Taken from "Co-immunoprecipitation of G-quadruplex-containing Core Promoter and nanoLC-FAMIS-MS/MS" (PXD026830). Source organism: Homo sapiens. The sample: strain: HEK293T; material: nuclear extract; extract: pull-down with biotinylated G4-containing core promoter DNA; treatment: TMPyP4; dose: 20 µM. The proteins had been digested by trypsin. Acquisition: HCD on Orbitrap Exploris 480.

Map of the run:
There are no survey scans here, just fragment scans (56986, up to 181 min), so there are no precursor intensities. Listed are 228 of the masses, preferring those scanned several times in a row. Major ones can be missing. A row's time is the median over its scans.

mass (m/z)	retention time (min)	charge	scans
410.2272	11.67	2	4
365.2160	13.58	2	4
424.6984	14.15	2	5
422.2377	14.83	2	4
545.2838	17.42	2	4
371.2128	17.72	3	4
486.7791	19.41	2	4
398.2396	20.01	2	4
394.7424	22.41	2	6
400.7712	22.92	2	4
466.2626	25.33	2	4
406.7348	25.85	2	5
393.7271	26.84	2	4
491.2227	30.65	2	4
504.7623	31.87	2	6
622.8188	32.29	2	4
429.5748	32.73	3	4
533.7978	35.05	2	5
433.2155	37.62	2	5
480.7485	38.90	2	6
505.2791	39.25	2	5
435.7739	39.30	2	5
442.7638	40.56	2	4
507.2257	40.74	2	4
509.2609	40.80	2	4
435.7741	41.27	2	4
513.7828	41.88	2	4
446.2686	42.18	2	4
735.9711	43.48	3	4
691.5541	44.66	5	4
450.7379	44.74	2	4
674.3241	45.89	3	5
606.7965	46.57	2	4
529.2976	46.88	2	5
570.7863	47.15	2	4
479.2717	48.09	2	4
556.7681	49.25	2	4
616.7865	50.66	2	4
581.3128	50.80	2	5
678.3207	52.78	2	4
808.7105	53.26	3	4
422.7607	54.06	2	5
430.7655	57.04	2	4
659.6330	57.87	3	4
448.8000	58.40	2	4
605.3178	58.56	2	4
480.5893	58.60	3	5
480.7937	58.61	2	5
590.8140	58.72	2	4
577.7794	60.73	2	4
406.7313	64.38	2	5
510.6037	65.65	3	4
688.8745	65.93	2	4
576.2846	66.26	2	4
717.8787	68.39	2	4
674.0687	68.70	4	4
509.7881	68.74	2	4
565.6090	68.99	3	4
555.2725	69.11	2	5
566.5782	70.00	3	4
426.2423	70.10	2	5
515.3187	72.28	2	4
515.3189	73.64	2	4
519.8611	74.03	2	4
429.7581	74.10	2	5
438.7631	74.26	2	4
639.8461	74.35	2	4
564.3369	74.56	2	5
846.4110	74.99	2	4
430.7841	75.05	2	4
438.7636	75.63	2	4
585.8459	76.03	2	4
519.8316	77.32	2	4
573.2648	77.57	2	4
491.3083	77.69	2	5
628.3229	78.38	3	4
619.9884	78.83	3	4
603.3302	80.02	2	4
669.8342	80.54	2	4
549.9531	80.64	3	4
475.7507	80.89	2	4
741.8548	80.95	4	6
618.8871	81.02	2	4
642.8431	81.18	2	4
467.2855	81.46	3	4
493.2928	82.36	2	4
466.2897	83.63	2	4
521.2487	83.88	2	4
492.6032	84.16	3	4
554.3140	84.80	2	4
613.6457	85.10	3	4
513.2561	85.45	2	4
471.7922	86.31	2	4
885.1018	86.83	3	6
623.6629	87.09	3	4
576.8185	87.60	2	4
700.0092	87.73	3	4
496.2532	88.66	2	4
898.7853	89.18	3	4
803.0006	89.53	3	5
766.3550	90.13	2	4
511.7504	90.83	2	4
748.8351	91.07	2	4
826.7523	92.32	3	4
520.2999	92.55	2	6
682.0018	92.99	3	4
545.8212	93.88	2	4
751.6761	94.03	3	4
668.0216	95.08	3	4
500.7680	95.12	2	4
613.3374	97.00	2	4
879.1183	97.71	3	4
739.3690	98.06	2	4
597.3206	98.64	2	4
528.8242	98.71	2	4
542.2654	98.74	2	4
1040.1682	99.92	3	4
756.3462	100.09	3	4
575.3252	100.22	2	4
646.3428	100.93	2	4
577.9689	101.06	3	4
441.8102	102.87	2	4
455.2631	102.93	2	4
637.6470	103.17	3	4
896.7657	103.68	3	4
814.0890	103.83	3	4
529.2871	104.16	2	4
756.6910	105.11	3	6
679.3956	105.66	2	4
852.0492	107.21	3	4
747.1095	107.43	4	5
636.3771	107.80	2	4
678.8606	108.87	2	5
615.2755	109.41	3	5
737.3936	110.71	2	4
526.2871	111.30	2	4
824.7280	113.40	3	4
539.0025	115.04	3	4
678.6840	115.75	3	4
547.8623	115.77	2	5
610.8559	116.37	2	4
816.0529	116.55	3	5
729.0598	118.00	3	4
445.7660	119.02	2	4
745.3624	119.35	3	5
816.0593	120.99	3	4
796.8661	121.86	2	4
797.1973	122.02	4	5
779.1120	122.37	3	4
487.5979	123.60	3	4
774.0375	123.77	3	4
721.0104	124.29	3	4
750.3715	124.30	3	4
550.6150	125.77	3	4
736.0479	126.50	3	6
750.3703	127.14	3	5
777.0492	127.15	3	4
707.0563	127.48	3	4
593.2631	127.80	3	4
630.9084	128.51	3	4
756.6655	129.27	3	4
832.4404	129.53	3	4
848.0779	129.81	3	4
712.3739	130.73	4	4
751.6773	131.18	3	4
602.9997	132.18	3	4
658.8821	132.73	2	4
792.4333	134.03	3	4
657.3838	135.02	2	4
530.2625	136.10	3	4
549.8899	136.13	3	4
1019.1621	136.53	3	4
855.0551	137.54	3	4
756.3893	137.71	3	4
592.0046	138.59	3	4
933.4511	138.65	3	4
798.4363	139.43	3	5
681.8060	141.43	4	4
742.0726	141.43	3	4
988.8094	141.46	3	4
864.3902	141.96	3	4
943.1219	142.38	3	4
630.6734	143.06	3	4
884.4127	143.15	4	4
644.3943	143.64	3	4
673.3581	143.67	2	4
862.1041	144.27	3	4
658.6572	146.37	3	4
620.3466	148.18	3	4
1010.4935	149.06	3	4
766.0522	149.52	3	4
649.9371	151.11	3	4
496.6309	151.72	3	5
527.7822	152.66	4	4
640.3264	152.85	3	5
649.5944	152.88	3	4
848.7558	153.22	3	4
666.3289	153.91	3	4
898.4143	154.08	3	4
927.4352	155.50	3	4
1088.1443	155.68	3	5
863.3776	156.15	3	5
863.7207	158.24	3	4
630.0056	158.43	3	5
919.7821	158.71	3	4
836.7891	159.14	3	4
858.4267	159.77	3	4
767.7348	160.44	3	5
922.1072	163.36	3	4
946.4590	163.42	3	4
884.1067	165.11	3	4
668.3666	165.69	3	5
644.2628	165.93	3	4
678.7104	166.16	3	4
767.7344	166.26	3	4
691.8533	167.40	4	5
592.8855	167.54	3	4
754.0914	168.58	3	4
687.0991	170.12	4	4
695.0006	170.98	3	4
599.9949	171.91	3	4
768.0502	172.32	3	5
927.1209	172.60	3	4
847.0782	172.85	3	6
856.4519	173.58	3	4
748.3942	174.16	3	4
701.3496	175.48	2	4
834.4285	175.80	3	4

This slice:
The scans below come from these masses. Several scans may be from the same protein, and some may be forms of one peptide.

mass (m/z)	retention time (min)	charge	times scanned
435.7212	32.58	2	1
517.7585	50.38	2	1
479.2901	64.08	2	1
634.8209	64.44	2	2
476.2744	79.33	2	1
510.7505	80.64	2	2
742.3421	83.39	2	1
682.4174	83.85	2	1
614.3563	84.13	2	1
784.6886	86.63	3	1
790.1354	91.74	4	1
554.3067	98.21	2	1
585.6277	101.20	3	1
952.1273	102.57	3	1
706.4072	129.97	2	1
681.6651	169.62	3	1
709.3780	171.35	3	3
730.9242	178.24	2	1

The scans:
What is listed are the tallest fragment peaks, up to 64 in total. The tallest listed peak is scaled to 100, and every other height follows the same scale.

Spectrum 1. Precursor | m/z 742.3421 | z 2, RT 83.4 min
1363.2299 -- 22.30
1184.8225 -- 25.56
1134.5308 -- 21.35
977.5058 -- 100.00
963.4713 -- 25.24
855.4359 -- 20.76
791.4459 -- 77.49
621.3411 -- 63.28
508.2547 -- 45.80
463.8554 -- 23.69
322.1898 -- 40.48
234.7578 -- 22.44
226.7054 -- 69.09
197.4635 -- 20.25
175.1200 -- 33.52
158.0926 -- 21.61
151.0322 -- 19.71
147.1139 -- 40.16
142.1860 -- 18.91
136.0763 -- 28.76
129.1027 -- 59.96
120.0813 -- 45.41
Suggested sequence: SGTNM(ox)GEGLLGEFR
Certainty: 90%
Assigned peaks: y1 at 175.1200; y2 at 322.1898; y4 at 508.2547; y5 at 621.3411; y7 at 791.4459; y9 at 977.5058; y1-NH3 at 158.0926; Imm-F at 120.0813

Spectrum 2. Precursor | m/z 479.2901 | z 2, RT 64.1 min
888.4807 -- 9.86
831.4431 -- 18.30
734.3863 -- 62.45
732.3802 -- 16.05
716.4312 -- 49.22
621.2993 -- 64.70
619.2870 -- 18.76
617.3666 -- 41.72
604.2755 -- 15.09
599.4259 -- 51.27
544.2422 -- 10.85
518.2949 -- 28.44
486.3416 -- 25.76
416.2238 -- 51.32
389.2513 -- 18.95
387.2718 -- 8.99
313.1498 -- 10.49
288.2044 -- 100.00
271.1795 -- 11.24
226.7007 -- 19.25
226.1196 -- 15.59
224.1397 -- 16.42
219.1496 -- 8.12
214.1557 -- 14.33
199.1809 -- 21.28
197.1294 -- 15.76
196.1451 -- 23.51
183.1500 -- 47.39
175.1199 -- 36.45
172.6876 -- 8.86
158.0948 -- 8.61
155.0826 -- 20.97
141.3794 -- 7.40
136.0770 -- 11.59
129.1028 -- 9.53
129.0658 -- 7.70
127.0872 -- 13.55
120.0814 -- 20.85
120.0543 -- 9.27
Suggested sequence: QLVVETIR
Certainty: 99%
Assigned peaks: y1 at 175.1199; y2 at 288.2044; y3 at 389.2513; y4 at 518.2949; y5 at 617.3666; y6 at 716.4312; y1-NH3 at 158.0948; y2-NH3 at 271.1795; b2-H2O at 224.1397; a2 at 214.1557

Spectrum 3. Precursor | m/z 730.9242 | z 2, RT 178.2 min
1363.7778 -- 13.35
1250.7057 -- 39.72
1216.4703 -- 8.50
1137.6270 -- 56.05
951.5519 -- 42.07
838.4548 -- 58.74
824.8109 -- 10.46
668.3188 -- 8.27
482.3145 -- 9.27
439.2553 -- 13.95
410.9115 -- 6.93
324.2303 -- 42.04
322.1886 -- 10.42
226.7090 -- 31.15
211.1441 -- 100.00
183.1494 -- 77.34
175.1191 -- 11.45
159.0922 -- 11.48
Suggested sequence: PLLWIFQQLFR
Certainty: 99%
Assigned peaks: y1 at 175.1191; y2 at 322.1886; y6 at 838.4548; y7 at 951.5519; y8 at 1137.6270; y9 at 1250.7057; y10 at 1363.7778; b2 at 211.1441; b3 at 324.2303; a2 at 183.1494; Imm-W at 159.0922

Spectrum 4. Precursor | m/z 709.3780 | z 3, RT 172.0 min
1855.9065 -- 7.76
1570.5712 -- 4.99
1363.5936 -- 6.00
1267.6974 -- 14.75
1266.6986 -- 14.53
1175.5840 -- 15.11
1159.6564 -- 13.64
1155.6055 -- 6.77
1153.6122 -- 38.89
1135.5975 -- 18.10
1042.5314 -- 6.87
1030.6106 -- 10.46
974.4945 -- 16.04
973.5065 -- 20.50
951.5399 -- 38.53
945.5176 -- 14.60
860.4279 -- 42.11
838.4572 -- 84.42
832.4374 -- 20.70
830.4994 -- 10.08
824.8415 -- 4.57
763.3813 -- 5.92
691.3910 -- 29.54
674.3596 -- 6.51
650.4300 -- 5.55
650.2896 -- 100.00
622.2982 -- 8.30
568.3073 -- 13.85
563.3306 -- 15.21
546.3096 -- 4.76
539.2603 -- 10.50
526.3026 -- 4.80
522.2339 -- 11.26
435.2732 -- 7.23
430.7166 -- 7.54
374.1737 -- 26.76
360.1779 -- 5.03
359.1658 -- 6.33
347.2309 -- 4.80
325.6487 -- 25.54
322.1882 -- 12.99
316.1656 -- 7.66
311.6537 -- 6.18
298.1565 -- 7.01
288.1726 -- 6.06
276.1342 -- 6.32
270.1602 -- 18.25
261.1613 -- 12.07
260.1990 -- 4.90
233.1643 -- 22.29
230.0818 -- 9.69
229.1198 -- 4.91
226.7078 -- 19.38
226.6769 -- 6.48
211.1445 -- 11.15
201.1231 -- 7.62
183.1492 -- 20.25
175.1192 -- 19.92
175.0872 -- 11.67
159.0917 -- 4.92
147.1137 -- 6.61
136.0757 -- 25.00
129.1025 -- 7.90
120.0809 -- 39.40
Relative to scan 3, the neutral mass is about 665.28 Da heavier. Recurring here: that scan's y1, y2, y6 and y7.
Suggested sequence: SRDYQPLLW(ox)IFQQLFR
Certainty: 90%
Assigned peaks: y1 at 175.1192; y2 at 322.1882; y3 at 435.2732; y4 at 563.3306; y5 at 691.3910; y6 at 838.4572; y7 at 951.5399; y8 at 1153.6122; y9 at 1266.6986; b3 at 359.1658; b4 at 522.2339; b5 at 650.2896; b5++ at 325.6487; b6++ at 374.1737; b7 at 860.4279; b7++ at 430.7166; b8 at 973.5065; b9 at 1175.5840; y4-NH3 at 546.3096; y5-NH3 at 674.3596; a5 at 622.2982; a7 at 832.4374; a8 at 945.5176; int. PL-CO at 183.1492; int. PL at 211.1445; int. IF-CO at 233.1643; int. IF at 261.1613; int. FQ at 276.1342; int. LW(ox)-CO at 288.1726; int. LW(ox) at 316.1656; int. PLLW(ox) at 526.3026; Imm-F at 120.0809; Imm-Y at 136.0757; Imm-W at 159.0917; y9 isotope at 1267.6974

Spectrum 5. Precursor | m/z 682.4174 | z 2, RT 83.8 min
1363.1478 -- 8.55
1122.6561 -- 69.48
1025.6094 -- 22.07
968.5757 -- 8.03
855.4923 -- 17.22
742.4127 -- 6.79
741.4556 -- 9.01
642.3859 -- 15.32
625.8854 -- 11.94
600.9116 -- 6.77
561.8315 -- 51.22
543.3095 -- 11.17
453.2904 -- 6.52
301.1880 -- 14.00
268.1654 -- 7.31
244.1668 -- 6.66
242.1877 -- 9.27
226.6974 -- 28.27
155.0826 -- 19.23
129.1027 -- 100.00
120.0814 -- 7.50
Suggested sequence: LKPGLNVVLEGPK
Certainty: 99%
Assigned peaks: y2 at 244.1668; y3 at 301.1880; y5 at 543.3095; y6 at 642.3859; y7 at 741.4556; y8 at 855.4923; y9 at 968.5757; y10 at 1025.6094; y11 at 1122.6561; y11++ at 561.8315; y12++ at 625.8854; b2 at 242.1877; y1-H2O at 129.1027; int. PG at 155.0826; int. PGL at 268.1654

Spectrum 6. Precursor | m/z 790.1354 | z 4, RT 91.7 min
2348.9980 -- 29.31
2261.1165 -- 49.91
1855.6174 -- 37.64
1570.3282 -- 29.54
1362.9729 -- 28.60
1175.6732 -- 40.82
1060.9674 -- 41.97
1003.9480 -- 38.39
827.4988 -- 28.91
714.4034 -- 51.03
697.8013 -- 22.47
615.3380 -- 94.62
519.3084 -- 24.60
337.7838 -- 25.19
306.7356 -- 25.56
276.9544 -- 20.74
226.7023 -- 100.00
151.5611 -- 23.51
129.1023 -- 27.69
Suggested sequence: M(ox)RLTEVQDDKEEEEEENPLLVPLEEK
Certainty: 60%
Assigned peaks: y5 at 615.3380; y6 at 714.4034; y7 at 827.4988; y9++ at 519.3084; b16++ at 1003.9480; b17++ at 1060.9674; y1-H2O at 129.1023

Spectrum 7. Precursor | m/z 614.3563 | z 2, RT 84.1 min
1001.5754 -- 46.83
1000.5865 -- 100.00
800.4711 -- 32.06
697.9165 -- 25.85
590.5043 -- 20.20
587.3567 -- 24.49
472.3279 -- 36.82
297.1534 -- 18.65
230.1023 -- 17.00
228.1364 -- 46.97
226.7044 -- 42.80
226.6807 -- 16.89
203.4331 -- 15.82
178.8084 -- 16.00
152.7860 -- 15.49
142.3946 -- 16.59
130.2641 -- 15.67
Suggested sequence: VQSLNVDAIIR
Certainty: 90%
Assigned peaks: y4 at 472.3279; y5 at 587.3567; y7 at 800.4711; y9 at 1000.5865; b2 at 228.1364

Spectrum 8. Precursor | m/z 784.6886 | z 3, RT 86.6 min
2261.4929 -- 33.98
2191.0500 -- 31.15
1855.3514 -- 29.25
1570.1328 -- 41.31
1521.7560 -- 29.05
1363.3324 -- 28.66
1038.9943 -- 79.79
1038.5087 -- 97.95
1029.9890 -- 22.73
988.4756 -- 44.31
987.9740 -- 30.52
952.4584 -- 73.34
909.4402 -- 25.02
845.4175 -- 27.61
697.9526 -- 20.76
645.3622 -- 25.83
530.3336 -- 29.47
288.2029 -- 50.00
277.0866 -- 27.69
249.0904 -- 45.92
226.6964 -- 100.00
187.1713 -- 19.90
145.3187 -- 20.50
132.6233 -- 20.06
Suggested sequence: M(ox)ETASELGREEEDDVDLELR
Certainty: 90%
Assigned peaks: y2 at 288.2029; y4 at 530.3336; y5 at 645.3622; y16++ at 952.4584; y17++ at 987.9740; y18++ at 1038.5087; b2 at 277.0866; y18-NH3++ at 1029.9890; a2 at 249.0904; y17++ isotope at 988.4756

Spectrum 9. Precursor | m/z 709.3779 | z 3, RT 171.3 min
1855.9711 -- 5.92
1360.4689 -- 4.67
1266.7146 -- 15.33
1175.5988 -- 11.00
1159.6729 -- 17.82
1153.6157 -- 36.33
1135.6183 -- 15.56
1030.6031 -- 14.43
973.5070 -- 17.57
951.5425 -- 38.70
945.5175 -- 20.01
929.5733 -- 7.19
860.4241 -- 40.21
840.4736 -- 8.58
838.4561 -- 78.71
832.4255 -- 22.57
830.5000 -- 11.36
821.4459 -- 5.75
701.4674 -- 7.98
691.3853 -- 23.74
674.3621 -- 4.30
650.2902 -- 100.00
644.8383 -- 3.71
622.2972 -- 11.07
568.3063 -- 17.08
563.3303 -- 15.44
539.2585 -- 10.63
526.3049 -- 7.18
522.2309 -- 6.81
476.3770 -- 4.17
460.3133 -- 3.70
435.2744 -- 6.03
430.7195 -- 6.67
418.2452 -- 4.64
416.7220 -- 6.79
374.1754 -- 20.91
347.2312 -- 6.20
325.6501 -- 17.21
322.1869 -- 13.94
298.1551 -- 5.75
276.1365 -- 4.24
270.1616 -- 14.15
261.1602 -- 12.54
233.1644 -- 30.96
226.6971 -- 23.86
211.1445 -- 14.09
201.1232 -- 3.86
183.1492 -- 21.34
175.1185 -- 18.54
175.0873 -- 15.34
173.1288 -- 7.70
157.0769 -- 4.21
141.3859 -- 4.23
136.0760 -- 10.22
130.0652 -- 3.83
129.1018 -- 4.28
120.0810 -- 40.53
The same precursor as scan 4. Shared peaks include scan 4's y2, y3, y4, y5, y6, y7, y8 and y9.
Suggested sequence: SRDYQPLLW(ox)IFQQLFR
Certainty: 90%
Assigned peaks: y1 at 175.1185; y2 at 322.1869; y3 at 435.2744; y4 at 563.3303; y5 at 691.3853; y6 at 838.4561; y7 at 951.5425; y8 at 1153.6157; y9 at 1266.7146; b4 at 522.2309; b5 at 650.2902; b5++ at 325.6501; b6++ at 374.1754; b7 at 860.4241; b7++ at 430.7195; b8 at 973.5070; b9 at 1175.5988; b10++ at 644.8383; y3-NH3 at 418.2452; y5-NH3 at 674.3621; a5 at 622.2972; a8 at 945.5175; int. PL-CO at 183.1492; int. PL at 211.1445; int. IF-CO at 233.1644; int. IF at 261.1602; int. FQ at 276.1365; int. PLLW(ox) at 526.3049; Imm-F at 120.0810; Imm-Y at 136.0760

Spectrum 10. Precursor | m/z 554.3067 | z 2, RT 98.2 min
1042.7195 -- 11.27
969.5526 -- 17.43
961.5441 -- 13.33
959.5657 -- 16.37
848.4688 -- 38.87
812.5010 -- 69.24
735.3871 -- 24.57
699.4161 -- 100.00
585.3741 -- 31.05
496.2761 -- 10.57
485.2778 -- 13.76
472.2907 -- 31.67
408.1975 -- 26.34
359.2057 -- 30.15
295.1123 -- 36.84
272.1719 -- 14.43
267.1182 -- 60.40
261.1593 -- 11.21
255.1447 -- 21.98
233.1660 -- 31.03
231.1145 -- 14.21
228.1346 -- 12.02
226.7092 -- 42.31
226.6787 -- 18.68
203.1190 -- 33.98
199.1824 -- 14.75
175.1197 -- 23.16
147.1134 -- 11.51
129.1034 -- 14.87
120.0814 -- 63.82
Suggested sequence: not identified
Several fragments fit a peptide of similar m/z: M(ox)FLNLLSPR, 2+, precursor 553.80. Ions: y1 at 175.1197; y2 at 272.1719; b2 at 295.1123; y3 at 359.2057; b3 at 408.1975; y4 at 472.2907; y5 at 585.3741; y6 at 699.4161; y7 at 812.5010; y8 at 959.5657

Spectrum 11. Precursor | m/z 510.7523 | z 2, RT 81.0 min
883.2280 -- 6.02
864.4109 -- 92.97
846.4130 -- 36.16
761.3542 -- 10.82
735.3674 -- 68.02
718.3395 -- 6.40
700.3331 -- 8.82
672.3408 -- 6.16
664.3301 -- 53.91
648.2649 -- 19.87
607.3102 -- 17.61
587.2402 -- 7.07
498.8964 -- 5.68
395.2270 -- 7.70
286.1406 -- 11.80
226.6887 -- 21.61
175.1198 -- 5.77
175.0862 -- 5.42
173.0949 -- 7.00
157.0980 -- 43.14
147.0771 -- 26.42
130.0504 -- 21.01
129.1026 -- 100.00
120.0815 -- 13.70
Suggested sequence: GVEAGPDLLQ, carrying a sodium ion in place of a proton (+21.982 Da) at an undetermined site
Certainty: 90%
Assigned peaks: y1 at 147.0771; y5 at 607.3102; y6 at 664.3301; y7 at 735.3674; y8 at 864.4109; b2 at 157.0980; b3 at 286.1406; b7 at 648.2649; b8 at 761.3542; y1-NH3 at 130.0504; y7-NH3 at 718.3395; a2 at 129.1026

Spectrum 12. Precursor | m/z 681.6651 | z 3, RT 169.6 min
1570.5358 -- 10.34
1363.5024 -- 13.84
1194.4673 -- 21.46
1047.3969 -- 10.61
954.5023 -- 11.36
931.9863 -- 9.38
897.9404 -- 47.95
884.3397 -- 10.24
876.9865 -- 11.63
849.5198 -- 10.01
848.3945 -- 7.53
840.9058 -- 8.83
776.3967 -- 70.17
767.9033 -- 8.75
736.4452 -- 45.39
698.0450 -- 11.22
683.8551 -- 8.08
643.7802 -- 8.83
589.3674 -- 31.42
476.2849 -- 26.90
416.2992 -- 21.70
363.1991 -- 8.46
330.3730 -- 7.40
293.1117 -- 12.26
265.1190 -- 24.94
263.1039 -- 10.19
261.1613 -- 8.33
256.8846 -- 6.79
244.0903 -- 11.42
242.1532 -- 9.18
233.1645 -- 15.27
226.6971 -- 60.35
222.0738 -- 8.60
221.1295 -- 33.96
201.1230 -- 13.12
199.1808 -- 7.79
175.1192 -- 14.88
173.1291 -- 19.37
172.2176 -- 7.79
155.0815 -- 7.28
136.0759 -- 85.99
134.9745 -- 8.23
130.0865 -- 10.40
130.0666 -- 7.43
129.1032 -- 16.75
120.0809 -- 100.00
Suggested sequence: TFNEPGSEYFIFLLSTR + a sodium ion in place of a proton (+21.982 Da) (site open)
Certainty: 90%
Assigned peaks: y1 at 175.1192; y3 at 363.1991; y4 at 476.2849; y5 at 589.3674; y6 at 736.4452; y7 at 849.5198; y13++ at 776.3967; y14++ at 840.9058; y15++ at 897.9404; b8 at 884.3397; b9 at 1047.3969; b10 at 1194.4673; a2 at 221.1295; int. PG at 155.0815; int. LS-CO at 173.1291; int. LS at 201.1230; int. FI-CO at 233.1645; int. FI at 261.1613; Imm-F at 120.0809; Imm-Y at 136.0759

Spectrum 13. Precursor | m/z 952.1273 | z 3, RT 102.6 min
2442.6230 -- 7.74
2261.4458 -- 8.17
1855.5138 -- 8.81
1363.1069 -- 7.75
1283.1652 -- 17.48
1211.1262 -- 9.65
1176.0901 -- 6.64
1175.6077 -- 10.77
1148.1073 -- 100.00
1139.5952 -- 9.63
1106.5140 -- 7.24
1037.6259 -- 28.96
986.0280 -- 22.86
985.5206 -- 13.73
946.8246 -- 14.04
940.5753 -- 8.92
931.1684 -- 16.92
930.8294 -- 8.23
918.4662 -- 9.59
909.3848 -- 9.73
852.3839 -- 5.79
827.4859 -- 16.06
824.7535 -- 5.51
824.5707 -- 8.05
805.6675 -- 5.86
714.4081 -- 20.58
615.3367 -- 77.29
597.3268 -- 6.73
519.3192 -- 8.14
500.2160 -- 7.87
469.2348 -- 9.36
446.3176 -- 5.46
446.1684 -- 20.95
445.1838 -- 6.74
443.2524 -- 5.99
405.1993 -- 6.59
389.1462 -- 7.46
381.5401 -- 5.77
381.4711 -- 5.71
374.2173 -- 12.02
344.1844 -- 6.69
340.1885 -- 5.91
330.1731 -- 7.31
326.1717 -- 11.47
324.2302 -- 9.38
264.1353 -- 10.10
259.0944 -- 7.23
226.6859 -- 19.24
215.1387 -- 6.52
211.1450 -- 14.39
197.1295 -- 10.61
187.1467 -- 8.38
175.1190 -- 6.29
Suggested sequence: LTEVQDDKEEEEEENPLLVPLEEK
Certainty: 90%
Assigned peaks: y3 at 405.1993; y5 at 615.3367; y6 at 714.4081; y7 at 827.4859; y8 at 940.5753; y9 at 1037.6259; y9++ at 519.3192; b2 at 215.1387; b3 at 344.1844; b4 at 443.2524; b15++ at 909.3848; y5-H2O at 597.3268; b2-H2O at 197.1295; b3-H2O at 326.1717; a2 at 187.1467; int. PLL at 324.2302; int. PLE at 340.1885

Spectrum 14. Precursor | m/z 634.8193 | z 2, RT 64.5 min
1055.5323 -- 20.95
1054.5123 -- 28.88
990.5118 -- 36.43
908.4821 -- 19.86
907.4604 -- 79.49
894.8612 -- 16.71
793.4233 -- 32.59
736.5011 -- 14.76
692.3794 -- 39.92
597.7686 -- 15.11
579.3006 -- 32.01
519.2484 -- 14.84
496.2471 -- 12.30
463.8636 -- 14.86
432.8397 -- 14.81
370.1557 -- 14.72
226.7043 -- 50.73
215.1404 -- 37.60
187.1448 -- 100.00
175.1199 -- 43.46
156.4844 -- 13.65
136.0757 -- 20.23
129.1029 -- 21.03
Suggested sequence: TLM(ox)NTIM(diox)QLR
Certainty: 85%
Assigned peaks: y1 at 175.1199; y4 at 579.3006; y5 at 692.3794; y6 at 793.4233; y7 at 907.4604; y8 at 1054.5123; b2 at 215.1404; y8-CH4SO at 990.5118; y8-NH3++ at 519.2484; a2 at 187.1448

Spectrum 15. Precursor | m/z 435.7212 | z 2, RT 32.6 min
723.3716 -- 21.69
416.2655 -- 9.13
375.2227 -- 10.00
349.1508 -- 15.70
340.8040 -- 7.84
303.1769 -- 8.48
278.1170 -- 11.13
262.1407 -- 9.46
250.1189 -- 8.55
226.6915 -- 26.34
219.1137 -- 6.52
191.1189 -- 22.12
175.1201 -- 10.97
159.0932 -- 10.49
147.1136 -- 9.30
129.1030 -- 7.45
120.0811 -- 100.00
Suggested sequence: FANYIDK
Certainty: 90%
Assigned peaks: y1 at 147.1136; y2 at 262.1407; y3 at 375.2227; y6 at 723.3716; b2 at 219.1137; y1-H2O at 129.1030; a2 at 191.1189; int. NY-CO at 250.1189; int. NY at 278.1170; int. ANY at 349.1508; Imm-F at 120.0811

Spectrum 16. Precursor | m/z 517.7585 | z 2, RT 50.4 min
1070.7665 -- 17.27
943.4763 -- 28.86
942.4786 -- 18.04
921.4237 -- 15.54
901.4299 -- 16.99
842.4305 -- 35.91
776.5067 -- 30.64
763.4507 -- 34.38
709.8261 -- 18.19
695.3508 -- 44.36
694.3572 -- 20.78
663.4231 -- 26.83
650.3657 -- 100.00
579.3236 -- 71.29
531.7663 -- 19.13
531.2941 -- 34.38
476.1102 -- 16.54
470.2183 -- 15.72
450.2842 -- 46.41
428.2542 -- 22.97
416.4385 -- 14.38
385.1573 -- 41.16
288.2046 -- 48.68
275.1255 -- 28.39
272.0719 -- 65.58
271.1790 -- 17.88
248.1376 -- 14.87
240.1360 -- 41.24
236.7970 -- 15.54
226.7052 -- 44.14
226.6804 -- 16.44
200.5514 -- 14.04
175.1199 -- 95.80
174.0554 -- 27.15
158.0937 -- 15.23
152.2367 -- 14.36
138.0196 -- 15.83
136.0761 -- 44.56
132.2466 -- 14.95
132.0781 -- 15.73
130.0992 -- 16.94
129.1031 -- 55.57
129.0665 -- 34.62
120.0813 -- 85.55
Suggested sequence: (pyro)-QC(cam)LAEFKR
Certainty: 99%
Assigned peaks: y1 at 175.1199; y3 at 450.2842; y4 at 579.3236; y5 at 650.3657; y6 at 763.4507; b2 at 272.0719; b3 at 385.1573; y1-NH3 at 158.0937; Imm-F at 120.0813

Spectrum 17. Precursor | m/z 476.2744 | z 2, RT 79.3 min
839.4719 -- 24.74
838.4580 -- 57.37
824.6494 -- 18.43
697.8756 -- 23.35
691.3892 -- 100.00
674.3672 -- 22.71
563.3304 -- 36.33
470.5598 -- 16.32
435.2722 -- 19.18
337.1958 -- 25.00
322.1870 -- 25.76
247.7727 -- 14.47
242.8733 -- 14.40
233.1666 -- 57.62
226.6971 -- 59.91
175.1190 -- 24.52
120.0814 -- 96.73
Relative to scan 3, this peptide measures about 509.30 Da lighter. Shared peaks include scan 3's y1, y2 and y6.
Suggested sequence: IFQQLFR
Certainty: 99%
Assigned peaks: y1 at 175.1190; y2 at 322.1870; y3 at 435.2722; y4 at 563.3304; y5 at 691.3892; y6 at 838.4580; y5-NH3 at 674.3672; a2 at 233.1666; Imm-F at 120.0814

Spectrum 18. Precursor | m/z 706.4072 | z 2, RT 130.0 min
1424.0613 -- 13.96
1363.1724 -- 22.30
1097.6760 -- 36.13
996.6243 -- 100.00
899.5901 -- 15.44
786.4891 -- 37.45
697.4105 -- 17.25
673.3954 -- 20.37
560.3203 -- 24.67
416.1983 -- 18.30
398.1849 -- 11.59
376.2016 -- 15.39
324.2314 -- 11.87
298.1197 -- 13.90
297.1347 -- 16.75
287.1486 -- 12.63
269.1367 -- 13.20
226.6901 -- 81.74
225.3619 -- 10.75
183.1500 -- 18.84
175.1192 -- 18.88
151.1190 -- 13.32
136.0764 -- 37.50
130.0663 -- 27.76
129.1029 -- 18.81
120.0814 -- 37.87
Suggested sequence: QWTPLIILANSR
Certainty: 99%
Assigned peaks: y1 at 175.1192; y3 at 376.2016; y5 at 560.3203; y6 at 673.3954; y7 at 786.4891; y8 at 899.5901; y9 at 996.6243; y10 at 1097.6760; b3 at 416.1983; b2-H2O at 297.1347; b2-NH3 at 298.1197; b3-H2O at 398.1849; a2 at 287.1486; precursor-H2O++ at 697.4105; int. PLI at 324.2314

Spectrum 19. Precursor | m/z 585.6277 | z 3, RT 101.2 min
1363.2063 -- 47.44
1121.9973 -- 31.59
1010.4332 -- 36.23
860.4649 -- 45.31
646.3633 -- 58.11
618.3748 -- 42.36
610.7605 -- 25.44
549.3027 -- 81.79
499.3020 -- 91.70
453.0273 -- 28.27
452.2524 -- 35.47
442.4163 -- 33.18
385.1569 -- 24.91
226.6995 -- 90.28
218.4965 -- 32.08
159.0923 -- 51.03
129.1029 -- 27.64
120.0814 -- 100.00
Suggested sequence: RTIQFVDWC(cam)PTGFK
Certainty: 90%
Assigned peaks: y4 at 452.2524; y5 at 549.3027; y8 at 1010.4332; b4 at 499.3020; b5 at 646.3633; b7 at 860.4649; y1-H2O at 129.1029; a5 at 618.3748; Imm-F at 120.0814; Imm-W at 159.0923

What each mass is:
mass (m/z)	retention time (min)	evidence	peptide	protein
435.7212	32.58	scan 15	FANYIDK	VIM
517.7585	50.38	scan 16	(pyro)-QC(cam)LAEFKR	EBNA1BP2
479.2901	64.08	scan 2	QLVVETIR	H1-10
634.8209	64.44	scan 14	TLM(ox)NTIM(diox)QLR	SMARCA4 (or a close relative)
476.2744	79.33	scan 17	IFQQLFR	FTSJ3
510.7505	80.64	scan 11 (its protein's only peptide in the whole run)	GVEAGPDLLQ with a sodium ion in place of a proton (+21.982 Da); the site is not settled	SYNCRIP (or a close relative) (rests on one peptide)
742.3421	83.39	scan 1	SGTNM(ox)GEGLLGEFR	DGKE
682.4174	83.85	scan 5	LKPGLNVVLEGPK	EBNA1BP2
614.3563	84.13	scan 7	VQSLNVDAIIR	XAB2
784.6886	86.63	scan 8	M(ox)ETASELGREEEDDVDLELR	XAB2
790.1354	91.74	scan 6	M(ox)RLTEVQDDKEEEEEENPLLVPLEEK (uncertain)	FTSJ3, if the peptide is right
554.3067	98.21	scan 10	unassigned	-
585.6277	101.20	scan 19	RTIQFVDWC(cam)PTGFK	TUBA1A (or a close relative)
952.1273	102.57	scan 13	LTEVQDDKEEEEEENPLLVPLEEK	FTSJ3
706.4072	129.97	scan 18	QWTPLIILANSR	DGKE
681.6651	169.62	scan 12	TFNEPGSEYFIFLLSTR plus a sodium ion in place of a proton (+21.982 Da), site not determined	SMARCA4
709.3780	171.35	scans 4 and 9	SRDYQPLLW(ox)IFQQLFR	FTSJ3
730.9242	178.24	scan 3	PLLWIFQQLFR	FTSJ3

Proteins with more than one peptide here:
- Scans 1 and 18: 2 peptides of Diacylglycerol kinase epsilon (DGKE, P52429). These scans cover residues 216-241 of its 567 residues.
- Scans 3, 4, 9, 13 and 17: 4 peptides of pre-rRNA 2'-O-ribose RNA methyltransferase FTSJ3 (FTSJ3, Q8IY81). These scans cover residues 161-176 and 495-518 of its 847 residues. Scan 6 may belong here too.
- Scans 5 and 16: 2 peptides of Probable rRNA-processing protein EBP2 (EBNA1BP2, Q99848). These scans cover residues 32-44 and 55-62 of its 306 residues.
- Scans 7 and 8: 2 peptides of Pre-mRNA-splicing factor SYF1 (XAB2, Q9HCS7). These scans cover residues 235-245 and 311-330 of its 855 residues.
- Scans 12 and 14: 2 peptides of SWI/SNF-related matrix-associated actin-dependent regulator of chromatin subfamily A member 4 (SMARCA4, P51532). These scans cover residues 1034-1043 and 1141-1157 of its 1647 residues. 1 of the peptides could also come from a close relative.